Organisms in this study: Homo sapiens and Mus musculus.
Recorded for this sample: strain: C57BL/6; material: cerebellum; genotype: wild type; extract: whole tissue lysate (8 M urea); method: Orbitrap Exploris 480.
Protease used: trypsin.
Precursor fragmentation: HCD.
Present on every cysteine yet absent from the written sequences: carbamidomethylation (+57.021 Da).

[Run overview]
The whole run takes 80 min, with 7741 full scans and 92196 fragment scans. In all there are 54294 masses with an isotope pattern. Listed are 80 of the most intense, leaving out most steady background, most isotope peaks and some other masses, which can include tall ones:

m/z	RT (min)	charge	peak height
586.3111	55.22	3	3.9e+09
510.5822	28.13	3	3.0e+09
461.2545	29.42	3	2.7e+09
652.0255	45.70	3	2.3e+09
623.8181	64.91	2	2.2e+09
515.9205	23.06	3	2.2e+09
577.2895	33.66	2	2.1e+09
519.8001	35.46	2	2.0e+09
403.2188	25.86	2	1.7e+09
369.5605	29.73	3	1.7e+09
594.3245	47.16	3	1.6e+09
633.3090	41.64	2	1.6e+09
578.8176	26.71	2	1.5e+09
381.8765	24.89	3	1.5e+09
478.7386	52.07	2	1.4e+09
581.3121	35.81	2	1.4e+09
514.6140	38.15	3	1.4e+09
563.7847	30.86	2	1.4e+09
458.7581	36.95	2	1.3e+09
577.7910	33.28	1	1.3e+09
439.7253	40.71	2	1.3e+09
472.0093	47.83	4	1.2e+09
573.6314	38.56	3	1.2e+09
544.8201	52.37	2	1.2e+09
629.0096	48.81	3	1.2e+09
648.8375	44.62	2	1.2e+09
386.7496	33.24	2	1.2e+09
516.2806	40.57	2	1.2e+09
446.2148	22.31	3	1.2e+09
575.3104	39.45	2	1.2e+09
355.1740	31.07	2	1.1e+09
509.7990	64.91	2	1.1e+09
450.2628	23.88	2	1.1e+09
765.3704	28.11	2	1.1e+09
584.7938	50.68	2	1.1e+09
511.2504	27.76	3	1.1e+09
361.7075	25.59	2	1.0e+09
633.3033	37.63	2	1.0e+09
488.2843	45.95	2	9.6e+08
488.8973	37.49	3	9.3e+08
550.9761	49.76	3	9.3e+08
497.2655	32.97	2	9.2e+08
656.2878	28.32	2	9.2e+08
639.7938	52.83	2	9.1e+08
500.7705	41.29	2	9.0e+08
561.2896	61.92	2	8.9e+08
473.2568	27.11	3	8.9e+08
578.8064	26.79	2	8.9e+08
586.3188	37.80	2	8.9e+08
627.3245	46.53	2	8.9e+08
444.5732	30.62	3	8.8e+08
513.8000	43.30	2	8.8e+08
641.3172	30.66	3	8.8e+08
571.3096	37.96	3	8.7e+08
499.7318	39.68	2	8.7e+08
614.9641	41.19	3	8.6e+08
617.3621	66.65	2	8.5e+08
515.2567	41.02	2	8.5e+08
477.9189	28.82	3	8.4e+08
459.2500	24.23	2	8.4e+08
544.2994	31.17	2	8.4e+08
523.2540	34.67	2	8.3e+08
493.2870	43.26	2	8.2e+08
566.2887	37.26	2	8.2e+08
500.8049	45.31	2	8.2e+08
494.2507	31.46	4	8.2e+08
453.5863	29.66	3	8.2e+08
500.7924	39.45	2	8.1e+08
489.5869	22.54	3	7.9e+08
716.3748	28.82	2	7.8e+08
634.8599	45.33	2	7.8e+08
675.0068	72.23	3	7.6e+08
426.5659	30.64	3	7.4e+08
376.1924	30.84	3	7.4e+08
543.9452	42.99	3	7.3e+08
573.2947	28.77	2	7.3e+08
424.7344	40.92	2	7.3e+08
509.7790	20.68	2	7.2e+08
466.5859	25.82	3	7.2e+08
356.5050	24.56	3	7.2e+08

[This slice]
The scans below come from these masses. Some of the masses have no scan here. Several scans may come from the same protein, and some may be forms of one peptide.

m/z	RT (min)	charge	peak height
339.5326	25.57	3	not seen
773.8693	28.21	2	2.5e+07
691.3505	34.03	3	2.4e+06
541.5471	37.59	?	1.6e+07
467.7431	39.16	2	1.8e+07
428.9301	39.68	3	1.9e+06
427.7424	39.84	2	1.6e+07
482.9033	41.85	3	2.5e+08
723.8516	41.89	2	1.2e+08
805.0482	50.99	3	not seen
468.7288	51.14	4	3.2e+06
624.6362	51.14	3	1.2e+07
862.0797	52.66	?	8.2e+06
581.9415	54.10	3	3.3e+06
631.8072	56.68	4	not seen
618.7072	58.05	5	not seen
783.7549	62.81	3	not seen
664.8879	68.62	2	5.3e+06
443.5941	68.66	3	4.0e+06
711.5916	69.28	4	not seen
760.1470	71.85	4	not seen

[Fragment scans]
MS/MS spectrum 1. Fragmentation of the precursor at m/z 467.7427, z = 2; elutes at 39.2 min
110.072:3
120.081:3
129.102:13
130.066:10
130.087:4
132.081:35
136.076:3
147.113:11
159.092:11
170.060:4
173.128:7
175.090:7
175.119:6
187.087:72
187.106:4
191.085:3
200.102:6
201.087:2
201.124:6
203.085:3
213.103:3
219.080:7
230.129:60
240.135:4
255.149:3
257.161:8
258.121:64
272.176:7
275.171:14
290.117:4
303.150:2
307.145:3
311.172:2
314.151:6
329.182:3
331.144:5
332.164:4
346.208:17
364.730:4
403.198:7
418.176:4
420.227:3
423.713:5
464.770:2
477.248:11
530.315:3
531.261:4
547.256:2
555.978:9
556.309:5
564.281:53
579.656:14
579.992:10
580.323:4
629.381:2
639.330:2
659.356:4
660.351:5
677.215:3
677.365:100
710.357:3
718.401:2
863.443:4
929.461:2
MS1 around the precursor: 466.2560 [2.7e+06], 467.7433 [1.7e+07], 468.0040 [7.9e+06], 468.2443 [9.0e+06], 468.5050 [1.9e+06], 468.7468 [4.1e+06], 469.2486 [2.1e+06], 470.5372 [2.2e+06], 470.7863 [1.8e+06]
Annotated peaks:
y1 +K 147.113
y2 +Q 275.171
y3 +A 346.208
y4 +M 477.248
y5 +S 564.281
y6 +L 677.365
y7 +W 863.443
b2 +AW 258.121
y1-H2O 129.102
y1-NH3 130.087
y2-H2O 257.161
y3-NH3 329.182
y5-NH3 547.256
y6-H2O 659.356
y7-NH3++ 423.713
a2 230.129
internal LS-CO 173.128
internal MA-CO 175.090
internal SM-CO 191.085
internal AQ 200.102
internal LS 201.124
internal MA 203.085
internal SM 219.080
internal SMA 290.117
internal LSM-H2O 314.151
internal MAQ 331.144
internal LSM 332.164
internal LSMA 403.198
internal SMAQ 418.176
Imm-W 159.092
Call: AWLSMAQK
Estimated confidence: 99%
Protein: Spectrin beta chain, erythrocytic (Sptb, P15508)

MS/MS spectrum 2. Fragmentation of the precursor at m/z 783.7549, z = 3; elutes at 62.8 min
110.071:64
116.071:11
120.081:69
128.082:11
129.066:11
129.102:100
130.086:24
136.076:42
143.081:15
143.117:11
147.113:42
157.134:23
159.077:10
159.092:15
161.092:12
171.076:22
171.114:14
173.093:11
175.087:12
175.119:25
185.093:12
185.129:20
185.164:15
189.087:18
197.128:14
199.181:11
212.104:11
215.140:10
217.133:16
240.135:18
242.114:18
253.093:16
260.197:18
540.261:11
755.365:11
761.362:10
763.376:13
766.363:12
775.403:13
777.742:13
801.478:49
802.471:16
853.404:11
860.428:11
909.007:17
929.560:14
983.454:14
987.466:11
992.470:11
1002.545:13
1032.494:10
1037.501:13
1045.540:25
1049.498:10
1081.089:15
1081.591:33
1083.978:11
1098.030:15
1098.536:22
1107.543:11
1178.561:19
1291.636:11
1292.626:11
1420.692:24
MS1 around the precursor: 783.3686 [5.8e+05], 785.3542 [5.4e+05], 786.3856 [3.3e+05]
Annotated peaks:
y1 +K 147.113
y2 +L 260.197
y7 801.478
y8 +K 929.560
y16++ 909.007
y19++ +ASW 1081.089
b2 +ST 189.087
b10 1107.543
b11 +A 1178.561
b12 +L 1291.636
b13 +E 1420.692
b19++ 1045.540
y1-H2O 129.102
y1-NH3 130.086
b2-H2O 171.076
b3-H2O 242.114
a2 161.092
precursor-H2O+++ 777.742
Imm-F 120.081
Imm-W 159.092
y19++ M+1 1081.591
Call: STASWAERFAALEKPTTLELK
Estimated confidence: 90%
Protein: Spectrin beta chain, erythrocytic (Sptb, P15508)

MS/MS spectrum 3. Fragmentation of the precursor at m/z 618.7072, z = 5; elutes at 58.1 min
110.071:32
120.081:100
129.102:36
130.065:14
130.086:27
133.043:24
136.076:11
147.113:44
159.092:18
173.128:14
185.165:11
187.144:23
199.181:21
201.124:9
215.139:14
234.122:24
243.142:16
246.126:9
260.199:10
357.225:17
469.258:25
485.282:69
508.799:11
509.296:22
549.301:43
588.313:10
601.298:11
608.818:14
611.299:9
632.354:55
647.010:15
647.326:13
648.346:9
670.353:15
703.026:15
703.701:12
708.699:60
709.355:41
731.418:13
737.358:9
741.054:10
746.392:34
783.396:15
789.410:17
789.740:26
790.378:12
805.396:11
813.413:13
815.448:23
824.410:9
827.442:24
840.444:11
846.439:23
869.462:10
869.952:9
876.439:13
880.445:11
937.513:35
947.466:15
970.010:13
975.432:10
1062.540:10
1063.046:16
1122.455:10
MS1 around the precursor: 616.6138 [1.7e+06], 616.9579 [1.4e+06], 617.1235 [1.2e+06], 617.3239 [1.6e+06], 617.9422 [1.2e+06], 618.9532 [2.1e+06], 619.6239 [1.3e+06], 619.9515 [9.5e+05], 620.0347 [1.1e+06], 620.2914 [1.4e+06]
Annotated peaks:
y1 +K 147.113
y6 789.410
y7 +S 876.439
y8 +A 947.466
y13++ 813.413
y14++ +L 869.952
y16++ +SL 970.010
y16+++ 647.010
y18++ +GE 1063.046
y20+++ +EL 789.740
y21+++ +L 827.442
y1-H2O 129.102
y1-NH3 130.086
a2 234.122
Imm-H 110.071
Imm-F 120.081
Imm-C(cam) 133.043
Call: NFSTCLELGESLLQRQ(deam)HQASDEIREK
Estimated confidence: 30%
Runners-up: NFSTCLELGESLLQRQHQ(deam)ASDEIREK (prob. 25%); NFSTCLELGESLLQ(deam)RQHQASDEIREK (prob. 25%); NFSTCLELGESLLQRQHQASDEIREK with an M+1 precursor (prob. 5%)
Protein: Spectrin beta chain, erythrocytic (Sptb, P15508)

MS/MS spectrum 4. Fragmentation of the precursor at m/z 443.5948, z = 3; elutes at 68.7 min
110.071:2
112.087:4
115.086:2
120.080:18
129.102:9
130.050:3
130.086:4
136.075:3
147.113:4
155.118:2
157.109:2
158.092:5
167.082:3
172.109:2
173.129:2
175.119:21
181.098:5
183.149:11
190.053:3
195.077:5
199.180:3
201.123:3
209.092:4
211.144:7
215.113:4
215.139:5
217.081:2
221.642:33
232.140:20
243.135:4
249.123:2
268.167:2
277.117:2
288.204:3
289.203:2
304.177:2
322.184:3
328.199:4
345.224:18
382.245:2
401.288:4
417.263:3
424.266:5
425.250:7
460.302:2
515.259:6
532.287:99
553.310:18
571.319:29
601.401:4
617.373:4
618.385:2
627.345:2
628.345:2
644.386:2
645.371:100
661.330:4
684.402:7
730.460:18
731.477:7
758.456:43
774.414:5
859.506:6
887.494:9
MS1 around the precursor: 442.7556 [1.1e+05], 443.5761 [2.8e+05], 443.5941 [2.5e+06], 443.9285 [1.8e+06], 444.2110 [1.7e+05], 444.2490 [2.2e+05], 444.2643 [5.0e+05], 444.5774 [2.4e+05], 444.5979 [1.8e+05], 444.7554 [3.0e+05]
Annotated peaks:
y1 +R 175.119
y2 +G 232.140
y3 +L 345.224
y4++ +P 221.642
y5 +E 571.319
y6 +L 684.402
b2 +RF 304.177
b3 +L 417.263
b4 +D 532.287
b5 +L 645.371
b6 +L 758.456
b7 +E 887.494
y1-H2O 157.109
y1-NH3 158.092
y2-NH3 215.113
y3-NH3 328.199
y4-H2O 424.266
y4-NH3 425.250
y5-H2O 553.310
b4-NH3 515.259
b5-NH3 628.345
a5 617.373
a6 730.460
a7 859.506
internal PL-CO 183.149
internal PL 211.144
internal LE-CO 215.139
internal LE 243.135
internal PLG 268.167
Imm-R-NH3 112.087
Imm-F 120.080
Call: RFLDLLEPLGR
Estimated confidence: 99%
Protein: Spectrin beta chain, erythrocytic (Sptb, P15508)

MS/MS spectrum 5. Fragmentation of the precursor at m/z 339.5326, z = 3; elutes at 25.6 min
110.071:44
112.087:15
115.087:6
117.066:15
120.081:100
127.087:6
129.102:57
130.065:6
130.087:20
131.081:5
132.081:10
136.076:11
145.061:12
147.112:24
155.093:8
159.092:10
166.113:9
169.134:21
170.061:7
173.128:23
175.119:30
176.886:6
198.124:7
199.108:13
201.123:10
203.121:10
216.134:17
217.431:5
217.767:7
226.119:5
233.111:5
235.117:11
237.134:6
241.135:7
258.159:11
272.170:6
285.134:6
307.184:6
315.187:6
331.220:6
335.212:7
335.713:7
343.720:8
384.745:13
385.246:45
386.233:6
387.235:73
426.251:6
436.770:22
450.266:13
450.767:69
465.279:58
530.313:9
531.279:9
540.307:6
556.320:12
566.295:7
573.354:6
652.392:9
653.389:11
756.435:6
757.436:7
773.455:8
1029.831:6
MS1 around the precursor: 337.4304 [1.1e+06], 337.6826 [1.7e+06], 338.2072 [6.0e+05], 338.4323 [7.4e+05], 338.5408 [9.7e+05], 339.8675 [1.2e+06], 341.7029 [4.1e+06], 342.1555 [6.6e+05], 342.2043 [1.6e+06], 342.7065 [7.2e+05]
Annotated peaks:
y1 +R 175.119
y2 +R 331.220
y2++ 166.113
y4 +LE 573.354
y5++ +I 343.720
y6 +S 773.455
y6++ 387.235
y7++ +V 436.770
y8++ +G 465.279
b2 +SG 145.061
y4-NH3 556.320
y5-NH3++ 335.212
y6-NH3 756.435
b3-H2O 226.119
a2 117.066
a3 216.134
Imm-R-NH3 112.087
Call: SGVSILERR
Estimated confidence: 99%
Protein: DnaJ homolog subfamily C member 16 (Dnajc16, Q80TN4)

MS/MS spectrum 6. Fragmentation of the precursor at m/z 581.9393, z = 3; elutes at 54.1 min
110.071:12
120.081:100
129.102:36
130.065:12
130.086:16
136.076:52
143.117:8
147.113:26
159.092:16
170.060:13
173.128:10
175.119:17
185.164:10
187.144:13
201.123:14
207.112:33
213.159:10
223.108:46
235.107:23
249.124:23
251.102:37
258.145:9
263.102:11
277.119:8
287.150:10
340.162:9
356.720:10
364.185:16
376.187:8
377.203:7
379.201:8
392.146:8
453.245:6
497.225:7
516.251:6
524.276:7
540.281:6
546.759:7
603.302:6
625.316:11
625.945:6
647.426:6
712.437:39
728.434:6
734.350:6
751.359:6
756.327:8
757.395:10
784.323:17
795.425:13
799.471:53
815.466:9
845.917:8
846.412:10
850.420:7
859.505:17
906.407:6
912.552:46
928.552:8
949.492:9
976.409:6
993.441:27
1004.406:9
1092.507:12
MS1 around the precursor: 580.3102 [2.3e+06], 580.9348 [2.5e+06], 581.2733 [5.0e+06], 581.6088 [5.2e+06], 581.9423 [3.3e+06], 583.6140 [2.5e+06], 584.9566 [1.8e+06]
Annotated peaks:
y1 +K 147.113
y7 906.407
y8 +S 993.441
y8++ 497.225
y9 +V 1092.507
y9++ 546.759
y10++ +L 603.302
y12++ +DF 734.350
b2 +FE 277.119
b3 +D 392.146
b6 +FLV 751.359
y1-H2O 129.102
y1-NH3 130.086
y8-NH3 976.409
a2 249.124
internal DFL 376.187
Imm-F 120.081
Call: FEDFLVSMENNRDK
Estimated confidence: 99%
Protein: Spectrin beta chain, erythrocytic (Sptb, P15508)

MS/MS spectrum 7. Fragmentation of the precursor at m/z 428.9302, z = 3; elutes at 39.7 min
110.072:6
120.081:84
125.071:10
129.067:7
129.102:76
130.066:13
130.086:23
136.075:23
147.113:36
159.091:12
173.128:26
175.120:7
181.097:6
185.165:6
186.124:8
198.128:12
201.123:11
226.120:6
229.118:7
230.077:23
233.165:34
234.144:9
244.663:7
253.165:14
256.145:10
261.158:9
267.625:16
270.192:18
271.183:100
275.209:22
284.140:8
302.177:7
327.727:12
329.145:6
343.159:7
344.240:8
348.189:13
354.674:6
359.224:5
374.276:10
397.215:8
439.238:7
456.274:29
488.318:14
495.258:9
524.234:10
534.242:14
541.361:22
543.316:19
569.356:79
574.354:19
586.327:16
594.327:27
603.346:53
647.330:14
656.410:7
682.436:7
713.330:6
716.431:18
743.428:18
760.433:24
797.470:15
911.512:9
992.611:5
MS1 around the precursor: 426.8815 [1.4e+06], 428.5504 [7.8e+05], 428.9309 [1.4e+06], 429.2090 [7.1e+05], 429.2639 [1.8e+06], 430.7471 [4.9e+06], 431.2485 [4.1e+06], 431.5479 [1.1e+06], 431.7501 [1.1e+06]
Annotated peaks:
y1 +K 147.113
y2 +K 275.209
y3 +V 374.276
y4 +N 488.318
y4++ 244.663
y5 +D 603.346
y5++ 302.177
y6 +L 716.431
b2 +LR 270.192
b3 +W 456.274
b4 +L 569.356
b5 +L 682.436
b6 +D 797.470
b7 +N 911.512
y1-H2O 129.102
y1-NH3 130.086
y5-NH3 586.327
b2-NH3 253.165
a4 541.361
internal DNV 329.145
internal LDN 343.159
Imm-W 159.091
Call: LRWLLDNVKK
Estimated confidence: 99%
Protein: Glycerol kinase (Gk, Q64516)

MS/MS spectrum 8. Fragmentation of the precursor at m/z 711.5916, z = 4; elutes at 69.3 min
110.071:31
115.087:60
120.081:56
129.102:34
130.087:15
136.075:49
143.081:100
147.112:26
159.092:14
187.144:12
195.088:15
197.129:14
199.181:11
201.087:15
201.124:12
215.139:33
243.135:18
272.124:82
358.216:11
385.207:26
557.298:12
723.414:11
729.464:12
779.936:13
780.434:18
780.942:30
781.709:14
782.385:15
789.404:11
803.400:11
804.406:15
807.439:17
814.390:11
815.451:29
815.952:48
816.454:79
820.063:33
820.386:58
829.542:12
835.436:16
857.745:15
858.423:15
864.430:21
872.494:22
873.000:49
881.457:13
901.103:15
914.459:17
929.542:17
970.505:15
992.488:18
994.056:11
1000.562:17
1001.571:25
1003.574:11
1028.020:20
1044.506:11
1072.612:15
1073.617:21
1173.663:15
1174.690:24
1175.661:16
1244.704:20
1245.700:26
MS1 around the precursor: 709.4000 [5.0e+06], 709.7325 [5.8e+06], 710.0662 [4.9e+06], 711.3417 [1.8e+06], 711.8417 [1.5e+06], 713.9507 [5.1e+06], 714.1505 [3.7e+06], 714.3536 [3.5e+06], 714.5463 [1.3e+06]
Annotated peaks:
y7 864.430
y8 +Q 992.488
y16++ 970.505
y17++ +D 1028.020
y19+++ +CQ 781.709
y20+++ +D 820.063
y21+++ +I 857.745
b2 +AA 143.081
b3 +E 272.124
b4 +I 385.207
a2 115.087
Imm-H 110.071
Imm-W 159.092
Call: AAEIDCQDIEERLGHLQSSWDTLR with an M+1 precursor
Estimated confidence: 85%
Protein: Spectrin beta chain, erythrocytic (Sptb, P15508)

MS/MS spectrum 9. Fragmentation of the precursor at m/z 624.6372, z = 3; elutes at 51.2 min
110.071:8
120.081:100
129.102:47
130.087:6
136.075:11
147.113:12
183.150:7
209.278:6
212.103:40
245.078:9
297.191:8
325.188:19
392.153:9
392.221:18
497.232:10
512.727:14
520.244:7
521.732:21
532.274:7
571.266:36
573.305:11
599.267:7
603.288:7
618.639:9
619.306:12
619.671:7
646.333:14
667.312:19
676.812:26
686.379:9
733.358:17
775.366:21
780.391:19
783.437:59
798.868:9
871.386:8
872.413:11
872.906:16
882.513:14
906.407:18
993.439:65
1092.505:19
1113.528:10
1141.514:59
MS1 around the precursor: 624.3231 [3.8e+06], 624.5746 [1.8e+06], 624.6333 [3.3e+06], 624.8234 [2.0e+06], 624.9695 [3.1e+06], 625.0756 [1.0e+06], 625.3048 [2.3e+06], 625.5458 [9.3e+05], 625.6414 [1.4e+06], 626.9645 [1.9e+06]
Against scan 6, the neutral mass is about 128.09 Da heavier. The peaks in common include that scan's y1, y7, y8, y8++ and y9. Shifted by that mass: that scan's b3 to 520.244 (b4 here).
Annotated peaks:
y1 +K 147.113
y4 +NRD 532.274
y5 +N 646.333
y6 +E 775.366
y7 +M 906.407
y8 +S 993.439
y8++ 497.232
y9 +V 1092.505
y13++ 798.868
y14++ +F 872.413
b4 520.244
b5 +F 667.312
b6 +L 780.391
y1-H2O 129.102
y1-NH3 130.087
precursor-H2O+++ 618.639
internal ED 245.078
Imm-F 120.081
Call: KFEDFLVSMENNRDK
Estimated confidence: 99%
Protein: Spectrin beta chain, erythrocytic (Sptb, P15508)

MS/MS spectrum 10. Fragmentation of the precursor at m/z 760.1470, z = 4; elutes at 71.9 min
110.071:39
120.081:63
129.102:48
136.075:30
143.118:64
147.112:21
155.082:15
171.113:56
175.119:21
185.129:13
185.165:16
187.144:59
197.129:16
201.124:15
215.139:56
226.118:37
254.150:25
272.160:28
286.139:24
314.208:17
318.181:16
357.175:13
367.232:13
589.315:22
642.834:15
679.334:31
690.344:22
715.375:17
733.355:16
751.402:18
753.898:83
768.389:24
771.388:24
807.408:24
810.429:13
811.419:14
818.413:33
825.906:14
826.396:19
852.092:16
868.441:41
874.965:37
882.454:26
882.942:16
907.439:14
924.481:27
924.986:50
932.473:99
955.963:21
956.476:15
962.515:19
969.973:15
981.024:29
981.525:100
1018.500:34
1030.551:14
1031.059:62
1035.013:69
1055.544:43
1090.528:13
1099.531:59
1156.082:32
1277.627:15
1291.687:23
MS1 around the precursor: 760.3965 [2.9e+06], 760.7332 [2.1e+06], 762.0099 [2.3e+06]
Annotated peaks:
y1 +R 175.119
y11++ 642.834
y13++ +NH 768.389
y14++ +D 825.906
y15++ +L 882.454
y16++ +F 955.963
y18++ +GT 1035.013
y18+++ 690.344
y19++ +E 1099.531
y19+++ 733.355
y20++ +L 1156.082
y23++ +GSV 1277.627
y23+++ 852.092
y26+++ +TIV 956.476
b2 +GL 171.113
b3 +T 272.160
y19-H2O++ 1090.528
b3-H2O 254.150
b4-H2O 367.232
b17-H2O++ 868.441
b19-H2O++ 981.024
a2 143.118
internal TIV 314.208
Imm-H 110.071
Imm-F 120.081
Call: GLTIVGSVLEGTFLDNHPQAQRAEESIR
Estimated confidence: 90%
Protein: Solute carrier family 12 member 5 (Slc12a5, Q91V14)

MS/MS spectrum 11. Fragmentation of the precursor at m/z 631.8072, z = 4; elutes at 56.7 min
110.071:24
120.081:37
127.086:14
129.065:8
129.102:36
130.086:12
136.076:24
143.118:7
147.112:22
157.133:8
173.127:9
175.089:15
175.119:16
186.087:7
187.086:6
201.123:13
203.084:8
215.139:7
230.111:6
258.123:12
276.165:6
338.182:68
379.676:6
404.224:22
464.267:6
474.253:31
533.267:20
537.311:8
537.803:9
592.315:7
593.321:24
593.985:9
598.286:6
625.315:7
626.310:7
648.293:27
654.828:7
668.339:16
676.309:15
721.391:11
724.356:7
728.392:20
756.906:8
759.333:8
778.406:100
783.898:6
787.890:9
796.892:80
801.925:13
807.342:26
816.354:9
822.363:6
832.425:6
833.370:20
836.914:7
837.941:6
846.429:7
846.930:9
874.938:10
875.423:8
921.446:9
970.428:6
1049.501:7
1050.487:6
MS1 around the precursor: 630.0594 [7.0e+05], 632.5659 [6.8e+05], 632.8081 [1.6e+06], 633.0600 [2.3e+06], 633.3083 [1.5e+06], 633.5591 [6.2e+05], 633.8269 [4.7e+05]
Annotated peaks:
y1 +R 175.119
y2 +T 276.165
y4 +GA 404.224
y5 +E 533.267
y6 +D 648.293
y8 +GQ 833.370
b2 +AW 258.123
b14++ 796.892
b15++ +V 846.429
b16++ +G 874.938
b17+++ +Q 626.310
y7-H2O++ 379.676
y8-NH3 816.354
b14-H2O++ 787.890
internal GAT 230.111
Imm-H 110.071
b15++ M+1 846.930
Call: AWLQDAHRLLSGEDVGQDEGATR
Estimated confidence: 90%
Protein: Spectrin beta chain, erythrocytic (Sptb, P15508)

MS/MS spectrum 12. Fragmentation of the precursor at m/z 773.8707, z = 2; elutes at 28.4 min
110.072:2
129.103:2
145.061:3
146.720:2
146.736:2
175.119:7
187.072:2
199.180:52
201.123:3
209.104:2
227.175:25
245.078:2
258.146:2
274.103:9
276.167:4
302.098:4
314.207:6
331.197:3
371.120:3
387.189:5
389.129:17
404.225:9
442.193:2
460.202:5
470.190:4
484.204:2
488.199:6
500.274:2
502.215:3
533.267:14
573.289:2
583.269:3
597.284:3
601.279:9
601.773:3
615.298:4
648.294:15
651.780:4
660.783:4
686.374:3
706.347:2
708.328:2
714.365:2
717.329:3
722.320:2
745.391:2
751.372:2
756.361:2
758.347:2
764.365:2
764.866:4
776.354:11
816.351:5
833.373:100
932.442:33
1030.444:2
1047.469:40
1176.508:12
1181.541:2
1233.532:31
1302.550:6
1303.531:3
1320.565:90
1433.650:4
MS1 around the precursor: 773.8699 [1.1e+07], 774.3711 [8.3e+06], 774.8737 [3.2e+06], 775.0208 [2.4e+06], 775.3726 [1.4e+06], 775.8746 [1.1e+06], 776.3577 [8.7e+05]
Against scan 11, this peptide measures about 977.47 Da lighter. The peaks in common include that scan's y1, y2, y4, y5, y6 and y8.
Annotated peaks:
y1 +R 175.119
y2 +T 276.167
y4 +GA 404.225
y5 +E 533.267
y6 +D 648.294
y7 +Q 776.354
y8 +G 833.373
y9 +V 932.442
y10 +D 1047.469
y11 +E 1176.508
y12 +G 1233.532
y13 +S 1320.565
y13++ 660.783
y14 +L 1433.650
y14++ 717.329
b2 +LL 227.175
b3 +S 314.207
b5 +GE 500.274
b6 +D 615.298
b7 +V 714.365
y7-H2O 758.347
y8-NH3 816.351
y10-NH3 1030.444
y13-H2O 1302.550
y13-NH3 1303.531
y13-H2O++ 651.780
y14-H2O++ 708.328
b6-H2O 597.284
a2 199.180
a7 686.374
precursor-H2O++ 764.866
internal SG 145.061
internal GE 187.072
internal LS 201.123
internal ED 245.078
internal LSG 258.146
internal SGE 274.103
internal GED 302.098
internal LSGE 387.189
internal SGED 389.129
Call: LLSGEDVGQDEGATR
Estimated confidence: 99%
Protein: Spectrin beta chain, erythrocytic (Sptb, P15508)

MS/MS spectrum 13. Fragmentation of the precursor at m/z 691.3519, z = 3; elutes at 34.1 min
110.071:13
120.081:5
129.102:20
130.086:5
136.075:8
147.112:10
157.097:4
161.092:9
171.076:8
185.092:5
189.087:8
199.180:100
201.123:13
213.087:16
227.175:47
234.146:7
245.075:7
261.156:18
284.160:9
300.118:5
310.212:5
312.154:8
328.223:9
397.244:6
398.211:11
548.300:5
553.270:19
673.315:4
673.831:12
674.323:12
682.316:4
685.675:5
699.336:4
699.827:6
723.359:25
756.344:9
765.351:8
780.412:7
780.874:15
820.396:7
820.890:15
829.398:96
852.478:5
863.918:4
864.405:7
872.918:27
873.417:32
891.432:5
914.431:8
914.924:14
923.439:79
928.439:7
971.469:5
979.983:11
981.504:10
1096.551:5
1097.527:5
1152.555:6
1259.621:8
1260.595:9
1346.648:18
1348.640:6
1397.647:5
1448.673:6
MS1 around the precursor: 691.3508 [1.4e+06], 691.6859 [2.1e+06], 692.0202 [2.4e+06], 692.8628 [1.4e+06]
Annotated peaks:
y1 +K 147.112
y2 +N 261.156
y3 +H 398.211
y7 852.478
y9 +DE 1096.551
y10 +Y 1259.621
y11 +S 1346.648
y11++ 673.831
y12++ +V 723.359
y13++ +D 780.874
y14++ +P 829.398
y15++ +S 872.918
y16++ +T 923.439
y17++ +L 979.983
b2 +LL 227.175
b3 +T 328.223
y1-H2O 129.102
y1-NH3 130.086
y14-H2O++ 820.396
y14-NH3++ 820.890
y15-H2O++ 863.918
y15-NH3++ 864.405
y16-H2O++ 914.431
y16-NH3++ 914.924
y17-NH3++ 971.469
b3-H2O 310.212
b4-H2O 397.244
a2 199.180
precursor-NH3+++ 685.675
internal SP-CO 157.097
internal TS-CO 161.092
internal TS-H2O 171.076
internal SP 185.092
internal TS 189.087
internal PD 213.087
internal DE 245.075
internal SPD 300.118
internal PDV 312.154
Imm-H 110.071
Imm-Y 136.075
y15++ M+1 873.417
Call: LLTSPDVSYDEARNLHNK
Estimated confidence: 99%
Protein: Spectrin beta chain, erythrocytic (Sptb, P15508)

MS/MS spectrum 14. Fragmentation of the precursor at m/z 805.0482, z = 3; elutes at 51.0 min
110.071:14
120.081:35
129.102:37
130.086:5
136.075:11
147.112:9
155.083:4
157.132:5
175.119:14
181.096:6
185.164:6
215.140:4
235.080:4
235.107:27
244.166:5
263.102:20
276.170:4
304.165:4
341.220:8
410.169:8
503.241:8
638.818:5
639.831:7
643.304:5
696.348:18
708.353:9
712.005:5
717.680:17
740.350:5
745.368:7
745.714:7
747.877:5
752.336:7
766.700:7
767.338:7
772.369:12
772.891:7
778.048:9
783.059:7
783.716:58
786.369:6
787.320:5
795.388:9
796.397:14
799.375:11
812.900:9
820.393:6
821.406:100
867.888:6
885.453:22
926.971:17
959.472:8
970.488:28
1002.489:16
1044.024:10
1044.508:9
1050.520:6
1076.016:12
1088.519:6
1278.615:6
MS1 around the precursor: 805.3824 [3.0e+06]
Annotated peaks:
y1 +R 175.119
y11++ 708.353
y12++ +E 772.891
y13++ +P 821.406
y14++ +K 885.453
y16++ +SM(ox) 1002.489
y17++ +F 1076.016
y17+++ 717.680
b2 +DF 263.102
b3 +F 410.169
y13-NH3++ 812.900
y16-CH4SO++ 970.488
y17-CH4SO++ 1044.024
a2 235.107
precursor-CH4SO+++ 783.716
precursor-NH3+++ 799.375
Imm-F 120.081
Call: DFFSM(ox)KPEWENLNQSNVRR
Estimated confidence: 90%
Protein: Solute carrier family 12 member 5 (Slc12a5, Q91V14)

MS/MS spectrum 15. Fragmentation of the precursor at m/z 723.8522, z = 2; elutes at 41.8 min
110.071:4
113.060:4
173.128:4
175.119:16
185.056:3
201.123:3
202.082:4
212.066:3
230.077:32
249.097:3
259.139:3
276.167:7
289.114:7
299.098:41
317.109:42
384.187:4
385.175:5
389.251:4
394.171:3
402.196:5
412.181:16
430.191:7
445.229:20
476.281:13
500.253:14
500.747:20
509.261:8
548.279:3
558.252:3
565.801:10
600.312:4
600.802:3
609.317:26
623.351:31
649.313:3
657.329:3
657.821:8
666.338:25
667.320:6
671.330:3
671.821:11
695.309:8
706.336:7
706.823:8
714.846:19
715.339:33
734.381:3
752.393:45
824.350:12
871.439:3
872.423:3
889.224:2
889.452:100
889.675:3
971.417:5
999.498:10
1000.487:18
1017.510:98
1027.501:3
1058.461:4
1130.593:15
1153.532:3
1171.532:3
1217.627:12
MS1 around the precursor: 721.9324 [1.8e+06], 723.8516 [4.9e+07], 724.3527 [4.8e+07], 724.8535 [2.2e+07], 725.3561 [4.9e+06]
Annotated peaks:
y1 +R 175.119
y2 +T 276.167
y3 +L 389.251
y4 +S 476.281
y5 +F 623.351
y6 +E 752.393
y7 +H 889.452
y7++ 445.229
y8 +Q 1017.510
y8++ 509.261
y9 +I 1130.593
y9++ 565.801
y10 +S 1217.627
y10++ 609.317
y11++ +N 666.338
b2 +DN 230.077
b3 +S 317.109
b4 +I 430.191
b5 +Q 558.252
b6 +H 695.309
b7 +E 824.350
b8 +F 971.417
b9 +S 1058.461
b10 +L 1171.532
y2-NH3 259.139
y6-H2O 734.381
y7-H2O 871.439
y7-NH3 872.423
y8-H2O 999.498
y8-NH3 1000.487
y8-H2O++ 500.253
y8-NH3++ 500.747
y10-H2O++ 600.312
y10-NH3++ 600.802
y11-H2O++ 657.329
y11-NH3++ 657.821
b2-H2O 212.066
b3-H2O 299.098
b4-H2O 412.181
b10-H2O 1153.532
a2 202.082
a3 289.114
a4 402.196
precursor-H2O++ 714.846
precursor-NH3++ 715.339
internal SI-CO 173.128
internal SI 201.123
Imm-H 110.071
Call: DNSIQHEFSLTR
Estimated confidence: 99%
Protein: Thy-1 membrane glycoprotein (Thy1, P01831)

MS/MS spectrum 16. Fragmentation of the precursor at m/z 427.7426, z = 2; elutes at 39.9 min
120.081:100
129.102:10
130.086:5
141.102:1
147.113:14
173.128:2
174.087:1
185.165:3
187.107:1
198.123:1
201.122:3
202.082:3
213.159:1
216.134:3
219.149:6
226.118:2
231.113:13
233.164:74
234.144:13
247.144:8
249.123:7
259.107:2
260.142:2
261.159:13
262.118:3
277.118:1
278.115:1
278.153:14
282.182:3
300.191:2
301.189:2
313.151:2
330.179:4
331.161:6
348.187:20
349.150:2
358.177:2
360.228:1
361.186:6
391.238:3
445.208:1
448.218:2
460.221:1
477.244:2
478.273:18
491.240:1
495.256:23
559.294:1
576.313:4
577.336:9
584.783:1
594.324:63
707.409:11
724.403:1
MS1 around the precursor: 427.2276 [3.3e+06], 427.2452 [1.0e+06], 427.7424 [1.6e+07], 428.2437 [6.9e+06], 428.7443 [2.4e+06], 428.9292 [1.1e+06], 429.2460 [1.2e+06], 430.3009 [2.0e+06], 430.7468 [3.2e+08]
Annotated peaks:
y1 +K 147.113
y2 +S 234.144
y3 +N 348.187
y4 +F 495.256
y5 +V 594.324
y6 +L 707.409
b2 +FL 261.159
b3 +V 360.228
y1-H2O 129.102
y1-NH3 130.086
y2-H2O 216.134
y3-H2O 330.179
y3-NH3 331.161
y4-H2O 477.244
y5-H2O 576.313
a2 233.164
internal NS-CO 174.087
internal LV-CO 185.165
internal NS 202.082
internal LV 213.159
internal VF-CO 219.149
internal VF 247.144
internal FN 262.118
internal FNS 349.150
internal VFN 361.186
internal VFNS 448.218
Imm-F 120.081
Call: FLVFNSK
Estimated confidence: 85%
Runners-up: FIVFNSK (prob. 15%)
Mass alone cannot separate the I and L versions.
Protein: Glycerol kinase (Gk, Q64516) (or a close relative)

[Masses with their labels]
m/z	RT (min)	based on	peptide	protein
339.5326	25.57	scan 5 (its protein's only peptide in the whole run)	SGVSILERR	Dnajc16 (rests on one peptide)
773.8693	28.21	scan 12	LLSGEDVGQDEGATR	Sptb
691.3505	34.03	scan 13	LLTSPDVSYDEARNLHNK	Sptb
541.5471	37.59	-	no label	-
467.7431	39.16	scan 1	AWLSMAQK	Sptb
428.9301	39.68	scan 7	LRWLLDNVKK	Gk
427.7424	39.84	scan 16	FLVFNSK	Gk (or a close relative)
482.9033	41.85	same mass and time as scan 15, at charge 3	DNSIQHEFSLTR	Thy1
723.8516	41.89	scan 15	DNSIQHEFSLTR	Thy1
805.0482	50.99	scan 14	DFFSM(ox)KPEWENLNQSNVRR	Slc12a5
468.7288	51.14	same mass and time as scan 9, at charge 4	KFEDFLVSMENNRDK	Sptb
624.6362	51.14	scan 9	KFEDFLVSMENNRDK	Sptb
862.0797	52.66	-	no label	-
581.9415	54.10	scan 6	FEDFLVSMENNRDK	Sptb
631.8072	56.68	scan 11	AWLQDAHRLLSGEDVGQDEGATR	Sptb
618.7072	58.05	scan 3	NFSTCLELGESLLQRQ(deam)HQASDEIREK (modification uncertain)	Sptb
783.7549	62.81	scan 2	STASWAERFAALEKPTTLELK	Sptb
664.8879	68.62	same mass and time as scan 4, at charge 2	RFLDLLEPLGR	Sptb
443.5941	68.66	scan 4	RFLDLLEPLGR	Sptb
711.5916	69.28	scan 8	AAEIDCQDIEERLGHLQSSWDTLR with an M+1 precursor	Sptb
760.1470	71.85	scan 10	GLTIVGSVLEGTFLDNHPQAQRAEESIR	Slc12a5

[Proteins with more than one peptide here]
- Scans 1, 2, 3, 4, 6, 8, 9, 11, 12 and 13: 10 peptides of Spectrin beta chain, erythrocytic (Sptb, P15508). These scans cover residues 749-771, 1067-1074, 1201-1215, 1286-1303, 1451-1461, 1539-1562, 1949-1974 and 2048-2068 of its 2128 residues.
- Scans 7 and 16: 2 peptides of Glycerol kinase (Gk, Q64516). These scans cover residues 25-31 and 154-163 of its 559 residues. 1 of the peptides could also come from a close relative.
- Scans 10 and 14: 2 peptides of Solute carrier family 12 member 5 (Slc12a5, Q91V14). These scans cover residues 726-753 and 1053-1071 of its 1138 residues.